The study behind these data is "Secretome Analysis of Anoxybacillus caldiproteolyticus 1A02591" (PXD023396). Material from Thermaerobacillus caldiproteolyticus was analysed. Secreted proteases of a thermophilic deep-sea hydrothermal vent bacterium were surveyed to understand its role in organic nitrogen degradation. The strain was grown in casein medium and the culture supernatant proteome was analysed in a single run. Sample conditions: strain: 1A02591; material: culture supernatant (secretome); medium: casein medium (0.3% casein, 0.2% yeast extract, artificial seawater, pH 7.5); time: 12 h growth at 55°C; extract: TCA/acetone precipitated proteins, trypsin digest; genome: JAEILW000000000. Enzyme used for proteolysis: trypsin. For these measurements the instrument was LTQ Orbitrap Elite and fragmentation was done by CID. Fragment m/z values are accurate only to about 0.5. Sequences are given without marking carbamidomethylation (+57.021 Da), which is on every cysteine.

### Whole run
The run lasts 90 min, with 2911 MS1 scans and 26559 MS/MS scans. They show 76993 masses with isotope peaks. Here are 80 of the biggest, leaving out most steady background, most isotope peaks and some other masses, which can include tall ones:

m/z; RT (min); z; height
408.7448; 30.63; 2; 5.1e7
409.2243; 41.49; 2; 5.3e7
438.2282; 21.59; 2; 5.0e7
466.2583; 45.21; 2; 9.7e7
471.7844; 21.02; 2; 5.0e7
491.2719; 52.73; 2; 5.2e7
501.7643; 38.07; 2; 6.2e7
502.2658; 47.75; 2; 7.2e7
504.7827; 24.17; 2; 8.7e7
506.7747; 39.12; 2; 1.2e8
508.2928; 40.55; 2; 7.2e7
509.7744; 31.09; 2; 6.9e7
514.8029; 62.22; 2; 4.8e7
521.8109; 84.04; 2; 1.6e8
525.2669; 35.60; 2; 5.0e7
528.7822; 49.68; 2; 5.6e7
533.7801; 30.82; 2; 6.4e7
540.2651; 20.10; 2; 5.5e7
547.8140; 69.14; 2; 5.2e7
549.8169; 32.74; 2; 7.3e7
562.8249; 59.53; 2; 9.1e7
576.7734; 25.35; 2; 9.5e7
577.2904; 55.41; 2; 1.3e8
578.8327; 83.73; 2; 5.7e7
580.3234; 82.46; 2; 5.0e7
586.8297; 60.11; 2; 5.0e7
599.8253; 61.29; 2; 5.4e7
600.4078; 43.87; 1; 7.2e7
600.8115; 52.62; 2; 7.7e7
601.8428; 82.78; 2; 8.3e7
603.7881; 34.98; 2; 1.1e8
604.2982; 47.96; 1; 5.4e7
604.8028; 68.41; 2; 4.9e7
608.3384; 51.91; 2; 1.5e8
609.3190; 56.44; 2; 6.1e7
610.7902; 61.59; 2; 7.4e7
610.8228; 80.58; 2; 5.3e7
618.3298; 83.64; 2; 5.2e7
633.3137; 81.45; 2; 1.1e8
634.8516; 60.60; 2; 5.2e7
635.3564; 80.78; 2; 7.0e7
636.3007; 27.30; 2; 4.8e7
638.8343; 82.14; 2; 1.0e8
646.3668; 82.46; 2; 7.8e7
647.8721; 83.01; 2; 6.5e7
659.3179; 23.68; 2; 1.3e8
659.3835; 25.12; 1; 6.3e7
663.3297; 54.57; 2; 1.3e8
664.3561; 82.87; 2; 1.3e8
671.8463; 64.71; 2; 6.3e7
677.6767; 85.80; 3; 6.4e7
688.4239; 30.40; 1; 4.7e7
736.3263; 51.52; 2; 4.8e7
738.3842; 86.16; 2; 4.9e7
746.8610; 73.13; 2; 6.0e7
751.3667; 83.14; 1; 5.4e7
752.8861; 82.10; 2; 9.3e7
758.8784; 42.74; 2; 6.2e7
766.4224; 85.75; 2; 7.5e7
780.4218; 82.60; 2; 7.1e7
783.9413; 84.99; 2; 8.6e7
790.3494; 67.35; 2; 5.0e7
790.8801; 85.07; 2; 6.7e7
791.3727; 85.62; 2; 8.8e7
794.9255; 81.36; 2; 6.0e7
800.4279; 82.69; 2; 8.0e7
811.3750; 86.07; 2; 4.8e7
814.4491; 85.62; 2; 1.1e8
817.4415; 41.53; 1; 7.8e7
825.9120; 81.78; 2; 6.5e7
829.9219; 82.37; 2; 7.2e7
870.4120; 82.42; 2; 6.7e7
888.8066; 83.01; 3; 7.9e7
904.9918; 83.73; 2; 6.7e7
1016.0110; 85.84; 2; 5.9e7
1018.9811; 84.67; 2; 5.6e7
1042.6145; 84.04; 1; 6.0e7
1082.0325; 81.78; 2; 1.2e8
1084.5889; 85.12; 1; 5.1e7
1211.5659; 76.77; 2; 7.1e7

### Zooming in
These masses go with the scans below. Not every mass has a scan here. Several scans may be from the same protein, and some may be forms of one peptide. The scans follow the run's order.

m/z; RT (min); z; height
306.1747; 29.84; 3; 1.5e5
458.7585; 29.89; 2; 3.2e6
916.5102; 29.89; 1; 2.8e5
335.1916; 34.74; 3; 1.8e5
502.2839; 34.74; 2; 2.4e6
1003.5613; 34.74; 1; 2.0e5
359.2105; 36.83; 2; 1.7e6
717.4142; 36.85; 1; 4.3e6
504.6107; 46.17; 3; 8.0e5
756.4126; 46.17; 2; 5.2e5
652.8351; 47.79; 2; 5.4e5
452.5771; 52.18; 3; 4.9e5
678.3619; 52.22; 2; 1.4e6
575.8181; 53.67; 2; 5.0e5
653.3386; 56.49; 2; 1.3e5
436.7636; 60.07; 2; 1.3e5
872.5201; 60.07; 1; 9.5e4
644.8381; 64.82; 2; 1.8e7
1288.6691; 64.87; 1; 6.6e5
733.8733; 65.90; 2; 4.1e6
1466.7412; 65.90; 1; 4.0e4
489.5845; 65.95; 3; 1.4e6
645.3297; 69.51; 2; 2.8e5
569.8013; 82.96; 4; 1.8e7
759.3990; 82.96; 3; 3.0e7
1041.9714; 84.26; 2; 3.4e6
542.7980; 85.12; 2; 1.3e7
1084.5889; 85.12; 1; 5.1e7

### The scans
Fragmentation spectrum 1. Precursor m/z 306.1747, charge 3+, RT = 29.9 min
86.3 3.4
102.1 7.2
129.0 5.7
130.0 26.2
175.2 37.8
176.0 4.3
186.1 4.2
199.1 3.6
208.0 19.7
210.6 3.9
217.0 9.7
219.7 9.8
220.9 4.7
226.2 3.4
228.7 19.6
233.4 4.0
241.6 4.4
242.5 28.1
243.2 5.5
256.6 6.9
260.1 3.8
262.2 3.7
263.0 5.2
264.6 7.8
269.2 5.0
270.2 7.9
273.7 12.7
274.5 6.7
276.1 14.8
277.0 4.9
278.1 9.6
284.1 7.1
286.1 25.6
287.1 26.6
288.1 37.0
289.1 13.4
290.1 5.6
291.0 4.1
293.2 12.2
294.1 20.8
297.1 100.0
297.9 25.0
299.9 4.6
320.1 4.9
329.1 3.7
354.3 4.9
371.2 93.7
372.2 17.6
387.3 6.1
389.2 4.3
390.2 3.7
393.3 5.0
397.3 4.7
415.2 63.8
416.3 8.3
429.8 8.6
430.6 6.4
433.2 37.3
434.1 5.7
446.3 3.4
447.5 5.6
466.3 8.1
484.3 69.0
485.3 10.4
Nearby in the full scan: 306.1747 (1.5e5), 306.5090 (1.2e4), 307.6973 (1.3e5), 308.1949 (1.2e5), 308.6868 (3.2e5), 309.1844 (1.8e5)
Ions assigned:
175.2  y1 +R
433.2  y3 +EE
273.7  y4++ +L
371.2  b3 +KLE
484.3  b4 +L
415.2  y3-H2O
466.3  b4-H2O
372.2  b3 isotope
416.3  y3-H2O isotope
434.1  y3 isotope
485.3  b4 isotope
Peptide call: KLELEER
Estimated probability: 85%
Runners-up: none of these, 15%

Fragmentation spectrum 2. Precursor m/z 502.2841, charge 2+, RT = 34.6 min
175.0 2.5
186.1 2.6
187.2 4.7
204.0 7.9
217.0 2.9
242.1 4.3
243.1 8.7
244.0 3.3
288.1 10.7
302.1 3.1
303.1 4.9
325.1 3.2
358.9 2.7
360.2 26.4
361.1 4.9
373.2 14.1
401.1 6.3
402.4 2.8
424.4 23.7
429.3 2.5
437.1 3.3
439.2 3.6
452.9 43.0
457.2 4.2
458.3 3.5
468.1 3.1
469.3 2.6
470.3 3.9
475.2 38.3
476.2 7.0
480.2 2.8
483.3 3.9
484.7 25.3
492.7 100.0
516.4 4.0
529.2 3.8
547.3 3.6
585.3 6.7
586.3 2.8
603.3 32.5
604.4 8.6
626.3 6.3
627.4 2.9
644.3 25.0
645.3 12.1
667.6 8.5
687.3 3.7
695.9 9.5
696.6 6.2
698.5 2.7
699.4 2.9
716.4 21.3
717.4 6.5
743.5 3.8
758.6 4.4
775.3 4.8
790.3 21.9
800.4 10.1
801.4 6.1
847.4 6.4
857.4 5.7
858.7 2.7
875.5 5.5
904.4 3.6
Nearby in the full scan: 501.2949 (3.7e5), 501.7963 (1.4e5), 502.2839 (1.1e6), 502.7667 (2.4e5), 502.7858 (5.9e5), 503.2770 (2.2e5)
Ions assigned:
204.0  y2 +GK
303.1  y3 +V
360.2  y4 +G
475.2  y5 +D
603.3  y6 +K
716.4  y7 +L
847.4  y8 +M
424.4  y8++
904.4  y9 +G
452.9  y9++
288.1  b3 +VGM
401.1  b4 +L
529.2  b5 +K
644.3  b6 +D
800.4  b8 +GV
857.4  b9 +G
186.1  y2-H2O
457.2  y5-H2O
585.3  y6-H2O
698.5  y7-H2O
699.4  y7-NH3
626.3  b6-H2O
373.2  a4
361.1  y4 isotope
476.2  y5 isotope
604.4  y6 isotope
645.3  b6 isotope
717.4  y7 isotope
801.4  b8 isotope
Peptide call: VGMLKDGVGK
Estimated probability: 99%
Runners-up: none close

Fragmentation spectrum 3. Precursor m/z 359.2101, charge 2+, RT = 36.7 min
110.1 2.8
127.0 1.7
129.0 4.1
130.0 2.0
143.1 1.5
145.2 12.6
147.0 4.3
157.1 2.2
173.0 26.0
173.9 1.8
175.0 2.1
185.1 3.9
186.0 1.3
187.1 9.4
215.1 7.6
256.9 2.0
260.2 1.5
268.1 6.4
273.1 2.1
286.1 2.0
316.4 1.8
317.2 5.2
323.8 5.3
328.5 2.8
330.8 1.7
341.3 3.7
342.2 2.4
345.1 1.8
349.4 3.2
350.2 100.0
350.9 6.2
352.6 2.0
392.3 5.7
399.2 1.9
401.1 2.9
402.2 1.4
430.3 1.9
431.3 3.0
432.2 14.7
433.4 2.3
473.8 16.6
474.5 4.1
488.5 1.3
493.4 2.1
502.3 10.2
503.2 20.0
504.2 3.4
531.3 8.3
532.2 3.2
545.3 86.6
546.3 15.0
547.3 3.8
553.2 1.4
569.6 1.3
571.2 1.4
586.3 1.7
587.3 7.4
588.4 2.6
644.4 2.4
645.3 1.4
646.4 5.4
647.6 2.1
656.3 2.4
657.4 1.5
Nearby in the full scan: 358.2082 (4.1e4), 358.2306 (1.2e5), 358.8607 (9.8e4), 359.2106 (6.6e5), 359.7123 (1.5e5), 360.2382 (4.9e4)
Ions assigned:
147.0  y1 +K
317.2  y3 +GL
432.2  y4 +D
545.3  y5 +I
646.4  y6 +T
173.0  b2 +AT
401.1  b4 +ID
268.1  b3-H2O
145.2  a2
350.2  precursor-H2O++
433.4  y4 isotope
546.3  y5 isotope
647.6  y6 isotope
Peptide call: ATIDGLK
Estimated probability: 99%
Runners-up: none close

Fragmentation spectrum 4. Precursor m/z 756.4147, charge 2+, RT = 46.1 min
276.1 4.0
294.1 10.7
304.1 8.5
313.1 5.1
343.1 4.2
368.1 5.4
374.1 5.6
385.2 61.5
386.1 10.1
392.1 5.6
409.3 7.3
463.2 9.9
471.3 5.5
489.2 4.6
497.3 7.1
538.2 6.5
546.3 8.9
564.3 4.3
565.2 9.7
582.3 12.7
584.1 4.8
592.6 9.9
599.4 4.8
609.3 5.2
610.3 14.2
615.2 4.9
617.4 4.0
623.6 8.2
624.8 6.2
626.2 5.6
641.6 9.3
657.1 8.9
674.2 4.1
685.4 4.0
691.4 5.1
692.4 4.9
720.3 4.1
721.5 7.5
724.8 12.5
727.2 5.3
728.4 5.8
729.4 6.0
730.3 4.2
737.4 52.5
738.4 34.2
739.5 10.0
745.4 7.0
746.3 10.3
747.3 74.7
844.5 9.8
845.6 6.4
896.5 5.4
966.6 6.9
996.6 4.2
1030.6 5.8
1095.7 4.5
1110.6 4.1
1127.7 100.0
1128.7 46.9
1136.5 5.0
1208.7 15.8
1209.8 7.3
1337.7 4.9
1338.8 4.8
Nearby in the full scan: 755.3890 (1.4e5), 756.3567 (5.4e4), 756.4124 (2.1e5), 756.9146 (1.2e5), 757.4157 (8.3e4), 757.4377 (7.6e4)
Ions assigned:
304.1  y2 +ER
546.3  y4 +LE
1030.6  y8
1127.7  y9 +P
564.3  y9++
385.2  b3 +RID
966.6  b8
1208.7  b10 +LE
1110.6  y9-NH3
368.1  b3-NH3
747.3  precursor-H2O++
386.1  b3 isotope
1128.7  y9 isotope
1209.8  b10 isotope
Peptide call: RIDPNKLELEER
Estimated probability: 95%
Runners-up: none close

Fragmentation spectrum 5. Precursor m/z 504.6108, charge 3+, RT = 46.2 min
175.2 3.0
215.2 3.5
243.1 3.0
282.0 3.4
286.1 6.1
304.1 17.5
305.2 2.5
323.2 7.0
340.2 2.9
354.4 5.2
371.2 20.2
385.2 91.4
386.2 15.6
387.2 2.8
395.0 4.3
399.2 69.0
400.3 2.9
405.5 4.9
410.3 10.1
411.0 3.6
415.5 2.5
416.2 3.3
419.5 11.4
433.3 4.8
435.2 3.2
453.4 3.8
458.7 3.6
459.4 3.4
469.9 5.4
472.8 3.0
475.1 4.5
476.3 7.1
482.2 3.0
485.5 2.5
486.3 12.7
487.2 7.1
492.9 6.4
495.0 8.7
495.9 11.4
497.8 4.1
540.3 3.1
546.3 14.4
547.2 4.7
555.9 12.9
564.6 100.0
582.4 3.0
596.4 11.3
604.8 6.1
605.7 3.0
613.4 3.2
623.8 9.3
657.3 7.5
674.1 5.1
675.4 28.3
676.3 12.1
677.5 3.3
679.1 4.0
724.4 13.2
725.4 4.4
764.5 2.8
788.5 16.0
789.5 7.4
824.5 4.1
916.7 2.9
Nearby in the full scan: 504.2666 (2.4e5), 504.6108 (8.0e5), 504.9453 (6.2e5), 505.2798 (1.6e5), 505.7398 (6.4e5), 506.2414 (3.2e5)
Same neutral mass as scan 4, at another charge and at about the same time. The peaks in common include that scan's b3, y2, y4 and y9++.
Ions assigned:
175.2  y1 +R
304.1  y2 +E
433.3  y3 +E
546.3  y4 +L
675.4  y5 +E
788.5  y6 +L
564.6  y9++ +PNK
385.2  b3 +RID
482.2  b4 +P
596.4  b5 +N
724.4  b6 +K
419.5  b7++ +L
540.3  b9++ +EL
286.1  y2-H2O
416.2  y3-NH3
657.3  y5-H2O
410.3  b7-H2O++
386.2  b3 isotope
547.2  y4 isotope
676.3  y5 isotope
725.4  b6 isotope
789.5  y6 isotope
Peptide call: RIDPNKLELEER
Estimated probability: 99%
Runners-up: none close

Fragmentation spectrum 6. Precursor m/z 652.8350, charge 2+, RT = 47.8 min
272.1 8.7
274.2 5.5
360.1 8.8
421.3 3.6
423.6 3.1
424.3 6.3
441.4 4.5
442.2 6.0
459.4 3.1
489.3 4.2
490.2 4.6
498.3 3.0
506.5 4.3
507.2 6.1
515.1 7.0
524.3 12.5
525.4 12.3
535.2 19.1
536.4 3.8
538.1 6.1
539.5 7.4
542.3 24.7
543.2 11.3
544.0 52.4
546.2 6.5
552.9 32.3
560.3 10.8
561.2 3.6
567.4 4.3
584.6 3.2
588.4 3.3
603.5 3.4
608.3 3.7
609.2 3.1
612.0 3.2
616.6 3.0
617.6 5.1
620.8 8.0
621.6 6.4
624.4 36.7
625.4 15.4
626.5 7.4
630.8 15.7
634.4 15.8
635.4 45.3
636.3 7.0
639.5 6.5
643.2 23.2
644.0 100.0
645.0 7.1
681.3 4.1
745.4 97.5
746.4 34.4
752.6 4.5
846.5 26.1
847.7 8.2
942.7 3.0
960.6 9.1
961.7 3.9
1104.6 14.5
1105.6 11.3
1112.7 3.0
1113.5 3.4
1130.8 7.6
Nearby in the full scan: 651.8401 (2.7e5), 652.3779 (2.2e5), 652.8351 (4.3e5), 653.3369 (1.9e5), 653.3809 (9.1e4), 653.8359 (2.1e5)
Ions assigned:
274.2  y2 +VR
421.3  y3 +M(+15.99)
535.2  y4 +N
745.4  y6 +PI
846.5  y7 +T
960.6  y8 +N
524.3  y9++ +S
1104.6  y10 +G
552.9  y10++
459.4  b5
560.3  b6 +T
544.0  y10-H2O++
442.2  b5-NH3
542.3  b6-H2O
1113.5  b11-NH3
644.0  precursor-H2O++
536.4  y4 isotope
543.2  b6-H2O isotope
561.2  b6 isotope
746.4  y6 isotope
847.7  y7 isotope
961.7  y8 isotope
1105.6  y10 isotope
Peptide call: SIGSNTPINM(+15.99)VR
Estimated probability: 99%
Runners-up: none close

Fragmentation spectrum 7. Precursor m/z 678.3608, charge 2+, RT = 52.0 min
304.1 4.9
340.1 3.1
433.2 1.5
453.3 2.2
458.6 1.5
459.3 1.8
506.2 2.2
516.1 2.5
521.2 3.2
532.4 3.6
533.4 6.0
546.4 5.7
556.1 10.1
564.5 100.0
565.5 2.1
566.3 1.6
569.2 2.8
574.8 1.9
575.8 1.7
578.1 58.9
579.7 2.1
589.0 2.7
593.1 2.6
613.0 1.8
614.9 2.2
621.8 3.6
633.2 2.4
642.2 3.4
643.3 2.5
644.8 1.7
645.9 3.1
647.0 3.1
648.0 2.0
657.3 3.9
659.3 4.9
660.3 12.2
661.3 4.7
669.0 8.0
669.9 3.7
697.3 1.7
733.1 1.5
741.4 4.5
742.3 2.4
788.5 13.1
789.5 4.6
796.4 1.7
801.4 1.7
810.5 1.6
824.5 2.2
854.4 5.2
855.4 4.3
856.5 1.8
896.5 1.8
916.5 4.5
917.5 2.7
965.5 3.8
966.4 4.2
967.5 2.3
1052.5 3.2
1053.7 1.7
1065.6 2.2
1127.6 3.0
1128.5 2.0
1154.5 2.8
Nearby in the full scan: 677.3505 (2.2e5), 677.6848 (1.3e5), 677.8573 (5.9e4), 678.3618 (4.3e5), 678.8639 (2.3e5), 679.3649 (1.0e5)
Relative to scan 5, the neutral mass is about 156.10 Da lighter. The peaks in common include scan 5's y2, y3, y4, y6 and y9++.
Ions assigned:
304.1  y2 +ER
433.2  y3 +E
546.4  y4 +L
788.5  y6 +LE
916.5  y7 +K
1127.6  y9 +PN
564.5  y9++
621.8  y10++ +D
810.5  b7
1052.5  b9 +LE
657.3  y5-H2O
669.0  precursor-H2O++
789.5  y6 isotope
917.5  y7 isotope
1053.7  b9 isotope
1128.5  y9 isotope
Peptide call: IDPNKLELEER
Estimated probability: 98%
Runners-up: none close

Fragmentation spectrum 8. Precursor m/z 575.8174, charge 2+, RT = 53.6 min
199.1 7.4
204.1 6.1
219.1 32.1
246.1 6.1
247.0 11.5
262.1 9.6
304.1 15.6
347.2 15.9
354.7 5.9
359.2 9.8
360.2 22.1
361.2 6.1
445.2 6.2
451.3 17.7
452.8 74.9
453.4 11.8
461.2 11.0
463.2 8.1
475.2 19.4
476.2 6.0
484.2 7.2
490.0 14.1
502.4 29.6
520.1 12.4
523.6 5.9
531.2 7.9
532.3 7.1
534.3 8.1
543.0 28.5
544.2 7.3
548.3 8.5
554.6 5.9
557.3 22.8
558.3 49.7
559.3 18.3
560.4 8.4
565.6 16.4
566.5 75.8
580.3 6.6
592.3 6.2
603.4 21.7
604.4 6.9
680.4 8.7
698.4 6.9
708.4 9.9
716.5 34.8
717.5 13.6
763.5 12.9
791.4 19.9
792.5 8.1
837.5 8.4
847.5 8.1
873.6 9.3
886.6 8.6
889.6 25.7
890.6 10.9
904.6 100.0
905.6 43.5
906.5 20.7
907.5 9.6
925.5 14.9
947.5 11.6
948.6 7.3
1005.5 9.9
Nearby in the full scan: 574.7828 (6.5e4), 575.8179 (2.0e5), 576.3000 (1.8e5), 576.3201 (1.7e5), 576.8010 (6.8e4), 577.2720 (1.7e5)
Relative to scan 2, this peptide measures about 147.07 Da heavier. The peaks in common include scan 2's y2, y4, y5, y6, y7, y8, y9 and y9++. Shifted by that mass: that scan's b4 to 548.3 (b5 here), b6 to 791.4 (b7 here), b8 to 947.5 (b9 here).
Ions assigned:
204.1  y2 +GK
360.2  y4 +GV
475.2  y5 +D
603.4  y6 +K
716.5  y7 +L
847.5  y8 +M
904.6  y9 +G
452.8  y9++
502.4  y10++ +V
247.0  b2 +FV
304.1  b3 +G
548.3  b5 +ML
791.4  b7 +KD
947.5  b9 +GV
698.4  y7-H2O
531.2  b5-NH3
219.1  a2
566.5  precursor-H2O++
361.2  y4 isotope
476.2  y5 isotope
604.4  y6 isotope
717.5  y7 isotope
792.5  b7 isotope
905.6  y9 isotope
948.6  b9 isotope
Peptide call: FVGMLKDGVGK
Estimated probability: 99%
Runners-up: none close

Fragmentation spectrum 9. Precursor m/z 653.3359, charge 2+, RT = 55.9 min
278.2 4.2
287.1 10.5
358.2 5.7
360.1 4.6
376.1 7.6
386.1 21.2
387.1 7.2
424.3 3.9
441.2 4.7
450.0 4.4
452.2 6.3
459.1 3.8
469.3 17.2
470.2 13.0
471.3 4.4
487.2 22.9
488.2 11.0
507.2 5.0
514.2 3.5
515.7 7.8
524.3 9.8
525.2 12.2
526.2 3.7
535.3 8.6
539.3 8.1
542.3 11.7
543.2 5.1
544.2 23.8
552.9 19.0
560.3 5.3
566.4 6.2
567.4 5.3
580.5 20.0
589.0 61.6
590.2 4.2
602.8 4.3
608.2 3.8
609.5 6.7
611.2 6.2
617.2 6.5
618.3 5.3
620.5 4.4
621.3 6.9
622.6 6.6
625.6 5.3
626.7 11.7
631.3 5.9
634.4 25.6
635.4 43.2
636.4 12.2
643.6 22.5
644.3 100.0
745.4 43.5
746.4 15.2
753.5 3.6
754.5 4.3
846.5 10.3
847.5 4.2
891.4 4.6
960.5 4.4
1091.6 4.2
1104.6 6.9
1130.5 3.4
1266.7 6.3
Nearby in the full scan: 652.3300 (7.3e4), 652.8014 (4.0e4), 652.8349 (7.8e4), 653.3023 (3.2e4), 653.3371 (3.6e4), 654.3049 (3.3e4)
Ions assigned:
535.3  y4
745.4  y6 +PI
846.5  y7 +T
960.5  y8 +N
524.3  y9++ +S
1104.6  y10 +G
552.9  y10++
609.5  y11++ +I
459.1  b5
560.3  b6 +T
1130.5  b11
631.3  y5-NH3
441.2  b5-H2O
542.3  b6-H2O
753.5  b8-NH3
644.3  precursor-H2O++
746.4  y6 isotope
847.5  y7 isotope
Peptide call: SIGSNTPINM(+15.99)VR with an M+1 precursor
Estimated probability: 99%
Runners-up: none close

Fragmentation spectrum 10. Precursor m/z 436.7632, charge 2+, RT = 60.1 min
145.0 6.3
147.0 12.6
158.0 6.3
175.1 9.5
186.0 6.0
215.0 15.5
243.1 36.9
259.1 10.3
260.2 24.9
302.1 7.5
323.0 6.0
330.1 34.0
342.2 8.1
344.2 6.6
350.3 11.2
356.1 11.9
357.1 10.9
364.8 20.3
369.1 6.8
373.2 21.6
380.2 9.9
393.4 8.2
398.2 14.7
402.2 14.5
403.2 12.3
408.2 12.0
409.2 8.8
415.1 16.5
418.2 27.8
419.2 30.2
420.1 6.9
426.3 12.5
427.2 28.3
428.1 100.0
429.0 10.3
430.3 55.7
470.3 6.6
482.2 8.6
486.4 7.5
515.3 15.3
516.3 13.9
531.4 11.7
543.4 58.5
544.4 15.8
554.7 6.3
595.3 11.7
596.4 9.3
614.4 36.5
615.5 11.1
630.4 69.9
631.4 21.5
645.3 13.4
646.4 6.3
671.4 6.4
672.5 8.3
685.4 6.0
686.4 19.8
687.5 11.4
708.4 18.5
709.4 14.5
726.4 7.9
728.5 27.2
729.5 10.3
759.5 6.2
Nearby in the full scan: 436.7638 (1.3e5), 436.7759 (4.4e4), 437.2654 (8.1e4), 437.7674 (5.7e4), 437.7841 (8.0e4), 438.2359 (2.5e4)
Ions assigned:
147.0  y1 +K
260.2  y2 +L
373.2  y3 +L
430.3  y4 +G
543.4  y5 +I
614.4  y6 +A
728.5  y7 +N
364.8  y7++
393.4  y8++ +G
145.0  b2 +SG
259.1  b3 +N
330.1  b4 +A
726.4  b8
482.2  b6-H2O
595.3  b7-H2O
708.4  b8-H2O
302.1  a4
428.1  precursor-H2O++
544.4  y5 isotope
615.5  y6 isotope
729.5  y7 isotope
Peptide call: SGNAIGLLK
Estimated probability: 99%
Runners-up: none close

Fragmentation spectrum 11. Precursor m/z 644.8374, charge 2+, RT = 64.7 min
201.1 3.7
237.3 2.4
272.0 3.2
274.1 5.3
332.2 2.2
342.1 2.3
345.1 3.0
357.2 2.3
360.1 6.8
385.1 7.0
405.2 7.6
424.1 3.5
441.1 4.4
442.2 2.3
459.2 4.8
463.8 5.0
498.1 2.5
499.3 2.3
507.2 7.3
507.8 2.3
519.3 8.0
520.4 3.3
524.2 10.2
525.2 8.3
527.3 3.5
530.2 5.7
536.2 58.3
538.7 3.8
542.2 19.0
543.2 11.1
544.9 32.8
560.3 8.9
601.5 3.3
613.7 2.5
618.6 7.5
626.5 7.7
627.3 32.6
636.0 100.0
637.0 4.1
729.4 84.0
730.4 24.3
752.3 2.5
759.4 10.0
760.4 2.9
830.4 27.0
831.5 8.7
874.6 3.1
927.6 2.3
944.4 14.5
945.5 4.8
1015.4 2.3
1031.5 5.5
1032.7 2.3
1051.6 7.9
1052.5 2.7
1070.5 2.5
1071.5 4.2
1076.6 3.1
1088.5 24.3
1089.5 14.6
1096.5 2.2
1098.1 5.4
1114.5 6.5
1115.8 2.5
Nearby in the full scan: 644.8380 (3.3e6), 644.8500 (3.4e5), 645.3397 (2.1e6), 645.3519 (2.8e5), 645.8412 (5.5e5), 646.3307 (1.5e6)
Compared with scan 6, the neutral mass is about 16.00 Da lighter. Shared peaks include scan 6's b5, b6 and y2. Moved by the same mass: that scan's y3 to 405.2, y4 to 519.3, y6 to 729.4, y7 to 830.4, y8 to 944.4.
Ions assigned:
274.1  y2 +VR
405.2  y3 +M
519.3  y4 +N
729.4  y6 +PI
830.4  y7 +T
944.4  y8 +N
1031.5  y9 +S
1088.5  y10 +G
544.9  y10++
201.1  b2 +SI
345.1  b4 +GS
459.2  b5 +N
560.3  b6 +T
1015.4  b10
1114.5  b11 +V
1070.5  y10-H2O
1071.5  y10-NH3
441.1  b5-H2O
542.2  b6-H2O
752.3  b8-H2O
1096.5  b11-H2O
636.0  precursor-H2O++
520.4  y4 isotope
730.4  y6 isotope
831.5  y7 isotope
945.5  y8 isotope
1032.7  y9 isotope
1089.5  y10 isotope
Peptide call: SIGSNTPINMVR
Estimated probability: 99%
Runners-up: none close

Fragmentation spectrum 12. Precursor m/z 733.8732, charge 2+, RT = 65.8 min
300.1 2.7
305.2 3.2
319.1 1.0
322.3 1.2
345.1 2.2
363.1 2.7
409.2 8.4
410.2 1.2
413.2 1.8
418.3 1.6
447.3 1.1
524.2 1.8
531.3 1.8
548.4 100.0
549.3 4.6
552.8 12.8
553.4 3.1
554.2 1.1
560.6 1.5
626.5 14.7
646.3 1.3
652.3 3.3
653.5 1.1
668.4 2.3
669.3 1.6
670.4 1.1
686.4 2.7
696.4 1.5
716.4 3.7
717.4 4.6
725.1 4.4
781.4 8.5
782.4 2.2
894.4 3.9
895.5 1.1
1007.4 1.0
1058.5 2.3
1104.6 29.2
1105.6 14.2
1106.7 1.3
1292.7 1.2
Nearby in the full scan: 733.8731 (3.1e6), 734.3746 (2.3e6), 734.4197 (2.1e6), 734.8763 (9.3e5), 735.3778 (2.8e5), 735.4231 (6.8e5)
Ions assigned:
409.2  y3 +PHR
524.2  y4 +D
652.3  y5 +Q
781.4  y6 +E
894.4  y7 +I
1104.6  y9 +PL
552.8  y9++
626.5  y10++ +F
363.1  b3 +NTF
686.4  b6 +PLI
1058.5  b9 +EQD
345.1  b3-H2O
668.4  b6-H2O
725.1  precursor-H2O++
410.2  y3 isotope
653.5  y5 isotope
782.4  y6 isotope
895.5  y7 isotope
1105.6  y9 isotope
Peptide call: NTFPLIEQDPHR
Estimated probability: 99%
Runners-up: none close

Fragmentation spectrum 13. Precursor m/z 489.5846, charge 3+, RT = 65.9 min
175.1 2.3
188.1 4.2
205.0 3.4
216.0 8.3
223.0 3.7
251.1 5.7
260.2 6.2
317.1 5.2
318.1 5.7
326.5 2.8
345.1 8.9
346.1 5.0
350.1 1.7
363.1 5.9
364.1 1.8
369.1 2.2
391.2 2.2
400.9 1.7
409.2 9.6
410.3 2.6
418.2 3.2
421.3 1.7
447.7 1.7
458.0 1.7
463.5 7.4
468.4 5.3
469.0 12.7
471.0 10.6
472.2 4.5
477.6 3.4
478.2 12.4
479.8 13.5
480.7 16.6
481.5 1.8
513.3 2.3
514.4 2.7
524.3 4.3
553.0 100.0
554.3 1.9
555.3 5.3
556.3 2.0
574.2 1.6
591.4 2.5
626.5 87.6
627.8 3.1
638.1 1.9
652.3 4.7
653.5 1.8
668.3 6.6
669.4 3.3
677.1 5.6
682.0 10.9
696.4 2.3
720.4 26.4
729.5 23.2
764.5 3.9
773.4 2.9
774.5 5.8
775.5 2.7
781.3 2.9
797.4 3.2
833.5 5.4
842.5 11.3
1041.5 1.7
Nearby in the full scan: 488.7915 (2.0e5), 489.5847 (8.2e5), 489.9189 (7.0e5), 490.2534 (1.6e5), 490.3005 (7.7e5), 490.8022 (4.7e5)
Same neutral mass as scan 12, at another charge and at about the same time. The peaks in common include scan 12's b3, y3, y4, y5, y6, y9++ and y10++.
Ions assigned:
175.1  y1 +R
409.2  y3 +PH
524.3  y4 +D
652.3  y5 +Q
781.3  y6 +E
553.0  y9++ +PLI
626.5  y10++ +F
677.1  y11++ +T
216.0  b2 +NT
363.1  b3 +F
345.1  b3-H2O
555.3  b5-H2O
797.4  b7-H2O
188.1  a2
364.1  b3 isotope
410.3  y3 isotope
Peptide call: NTFPLIEQDPHR
Estimated probability: 99%
Runners-up: none close

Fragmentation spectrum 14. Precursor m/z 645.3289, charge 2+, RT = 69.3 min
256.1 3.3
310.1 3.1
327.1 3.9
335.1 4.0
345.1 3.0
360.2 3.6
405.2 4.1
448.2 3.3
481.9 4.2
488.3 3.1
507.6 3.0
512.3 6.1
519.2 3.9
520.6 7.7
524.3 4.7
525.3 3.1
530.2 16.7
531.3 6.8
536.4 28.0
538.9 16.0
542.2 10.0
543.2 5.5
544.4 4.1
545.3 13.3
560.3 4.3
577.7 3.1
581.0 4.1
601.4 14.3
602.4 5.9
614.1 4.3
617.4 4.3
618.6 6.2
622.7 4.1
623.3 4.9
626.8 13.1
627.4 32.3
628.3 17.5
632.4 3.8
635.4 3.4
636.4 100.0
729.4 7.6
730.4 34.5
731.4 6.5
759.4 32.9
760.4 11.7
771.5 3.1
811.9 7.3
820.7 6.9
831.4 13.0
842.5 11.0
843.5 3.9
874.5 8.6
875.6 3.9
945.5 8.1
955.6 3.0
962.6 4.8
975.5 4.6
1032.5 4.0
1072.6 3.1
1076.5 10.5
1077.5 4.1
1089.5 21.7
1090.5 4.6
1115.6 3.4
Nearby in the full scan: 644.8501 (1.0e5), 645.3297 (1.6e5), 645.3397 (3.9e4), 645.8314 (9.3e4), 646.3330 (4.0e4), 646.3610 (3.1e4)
Relative to scan 11, the neutral mass is about 0.98 Da heavier. Shared peaks include scan 11's b4, b6, y3 and y10++.
Ions assigned:
405.2  y3 +MVR
730.4  y6 +PIN(+0.98)
831.4  y7 +T
945.5  y8 +N
1032.5  y9 +S
1089.5  y10 +G
545.3  y10++
345.1  b4
560.3  b6 +NT
1115.6  b11
1072.6  y10-NH3
536.4  y10-H2O++
327.1  b4-H2O
542.2  b6-H2O
636.4  precursor-H2O++
731.4  y6 isotope
1090.5  y10 isotope
Peptide call: SIGSNTPIN(+0.98)MVR
Estimated probability: 55%
Runners-up: none of these, 45%

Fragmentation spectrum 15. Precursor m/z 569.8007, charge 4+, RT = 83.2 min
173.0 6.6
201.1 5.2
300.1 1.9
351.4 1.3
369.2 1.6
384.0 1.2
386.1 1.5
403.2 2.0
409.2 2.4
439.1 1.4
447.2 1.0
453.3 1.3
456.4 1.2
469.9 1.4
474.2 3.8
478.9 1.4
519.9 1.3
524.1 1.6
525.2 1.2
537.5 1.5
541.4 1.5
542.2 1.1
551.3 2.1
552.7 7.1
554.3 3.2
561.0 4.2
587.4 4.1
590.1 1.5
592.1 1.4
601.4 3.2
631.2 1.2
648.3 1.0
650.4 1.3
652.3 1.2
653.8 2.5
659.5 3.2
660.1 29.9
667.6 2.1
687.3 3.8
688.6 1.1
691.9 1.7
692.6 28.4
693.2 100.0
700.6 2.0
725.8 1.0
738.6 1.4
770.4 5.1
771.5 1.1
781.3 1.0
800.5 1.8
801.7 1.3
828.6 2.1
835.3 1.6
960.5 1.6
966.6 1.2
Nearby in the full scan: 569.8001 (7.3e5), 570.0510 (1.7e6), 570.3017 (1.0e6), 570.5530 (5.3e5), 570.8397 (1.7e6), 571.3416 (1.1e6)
Ions assigned:
409.2  y3 +PHR
552.7  y9++
660.1  y16+++
201.1  b2 +TV
173.0  a2
Peptide call: TVVPIHYNTFPLIEQDPHR
Estimated probability: 99%
Runners-up: none close

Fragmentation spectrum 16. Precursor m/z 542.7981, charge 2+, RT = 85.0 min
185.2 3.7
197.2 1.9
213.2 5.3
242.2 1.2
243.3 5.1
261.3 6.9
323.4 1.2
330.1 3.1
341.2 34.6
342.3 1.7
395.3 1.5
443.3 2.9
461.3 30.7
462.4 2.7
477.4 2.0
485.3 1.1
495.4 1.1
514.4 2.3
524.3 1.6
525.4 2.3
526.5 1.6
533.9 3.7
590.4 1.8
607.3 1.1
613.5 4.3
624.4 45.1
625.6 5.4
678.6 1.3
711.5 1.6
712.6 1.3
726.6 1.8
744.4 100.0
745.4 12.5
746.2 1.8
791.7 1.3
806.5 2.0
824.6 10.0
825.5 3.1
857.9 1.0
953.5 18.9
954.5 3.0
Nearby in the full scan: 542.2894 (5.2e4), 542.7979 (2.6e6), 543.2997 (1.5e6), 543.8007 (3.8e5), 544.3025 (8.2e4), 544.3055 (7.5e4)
Ions assigned:
261.3  y2 +EL
461.3  y4 +SI
744.4  y7 +PGE
213.2  b2 +VL
341.2  b3 +Q
624.4  b6 +PGE
824.6  b8 +SI
953.5  b9 +E
243.3  y2-H2O
443.3  y4-H2O
185.2  a2
533.9  precursor-H2O++
462.4  y4 isotope
625.6  b6 isotope
745.4  y7 isotope
825.5  b8 isotope
954.5  b9 isotope
Peptide call: VLQPGESIEL
Estimated probability: 99%
Runners-up: none close

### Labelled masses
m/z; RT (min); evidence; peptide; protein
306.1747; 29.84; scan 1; KLELEER; rpsE
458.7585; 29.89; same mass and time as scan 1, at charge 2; KLELEER; rpsE
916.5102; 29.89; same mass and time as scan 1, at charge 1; KLELEER; rpsE
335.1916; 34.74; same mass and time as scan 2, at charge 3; VGMLKDGVGK; UPF0173 metal-dependent hydrolase HNR31_000553 (A0A7W0BWT1)
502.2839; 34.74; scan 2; VGMLKDGVGK; UPF0173 metal-dependent hydrolase HNR31_000553 (A0A7W0BWT1)
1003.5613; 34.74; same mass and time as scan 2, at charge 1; VGMLKDGVGK; UPF0173 metal-dependent hydrolase HNR31_000553 (A0A7W0BWT1)
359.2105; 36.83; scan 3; ATIDGLK; rpsE
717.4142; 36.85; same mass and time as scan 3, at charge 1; ATIDGLK; rpsE
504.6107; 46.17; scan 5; RIDPNKLELEER; rpsE
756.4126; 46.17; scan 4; RIDPNKLELEER; rpsE
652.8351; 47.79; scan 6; SIGSNTPINM(+15.99)VR; rpsE
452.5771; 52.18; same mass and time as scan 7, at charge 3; IDPNKLELEER; rpsE
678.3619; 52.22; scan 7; IDPNKLELEER; rpsE
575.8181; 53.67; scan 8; FVGMLKDGVGK; UPF0173 metal-dependent hydrolase HNR31_000553 (A0A7W0BWT1)
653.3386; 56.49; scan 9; SIGSNTPINM(+15.99)VR with an M+1 precursor; rpsE
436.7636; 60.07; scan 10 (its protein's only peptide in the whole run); SGNAIGLLK; Heme exporter protein D (A0A7V9Z3R4) (rests on one peptide)
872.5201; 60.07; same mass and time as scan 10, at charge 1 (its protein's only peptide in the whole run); SGNAIGLLK; Heme exporter protein D (A0A7V9Z3R4) (rests on one peptide)
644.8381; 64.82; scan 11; SIGSNTPINMVR; rpsE
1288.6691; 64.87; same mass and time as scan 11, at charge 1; SIGSNTPINMVR; rpsE
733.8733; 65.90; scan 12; NTFPLIEQDPHR; UPF0173 metal-dependent hydrolase HNR31_000553 (A0A7W0BWT1)
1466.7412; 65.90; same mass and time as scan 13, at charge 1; NTFPLIEQDPHR; UPF0173 metal-dependent hydrolase HNR31_000553 (A0A7W0BWT1)
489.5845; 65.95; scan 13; NTFPLIEQDPHR; UPF0173 metal-dependent hydrolase HNR31_000553 (A0A7W0BWT1)
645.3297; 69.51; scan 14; SIGSNTPIN(+0.98)MVR (uncertain); rpsE, if the peptide is right
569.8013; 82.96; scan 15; TVVPIHYNTFPLIEQDPHR; UPF0173 metal-dependent hydrolase HNR31_000553 (A0A7W0BWT1)
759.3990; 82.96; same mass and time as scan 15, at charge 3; TVVPIHYNTFPLIEQDPHR; UPF0173 metal-dependent hydrolase HNR31_000553 (A0A7W0BWT1)
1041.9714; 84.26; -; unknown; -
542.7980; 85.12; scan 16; VLQPGESIEL; UPF0173 metal-dependent hydrolase HNR31_000553 (A0A7W0BWT1)
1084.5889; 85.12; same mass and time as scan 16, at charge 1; VLQPGESIEL; UPF0173 metal-dependent hydrolase HNR31_000553 (A0A7W0BWT1)

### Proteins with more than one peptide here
- Scans 1, 3, 4, 5, 6, 7, 9 and 11: 5 peptides of Small ribosomal subunit protein uS5 (rpsE, A0A7W0C113, Thermaerobacillus caldiproteolyticus). These scans cover residues 3-14 and 127-145 of its 166 residues. Scan 14 may belong here too.
- Scans 2, 8, 12, 13, 15 and 16: 5 peptides of UPF0173 metal-dependent hydrolase HNR31_000553 (HNR31_000553, A0A7W0BWT1, Thermaerobacillus caldiproteolyticus). These scans cover residues 187-226 of its 226 residues.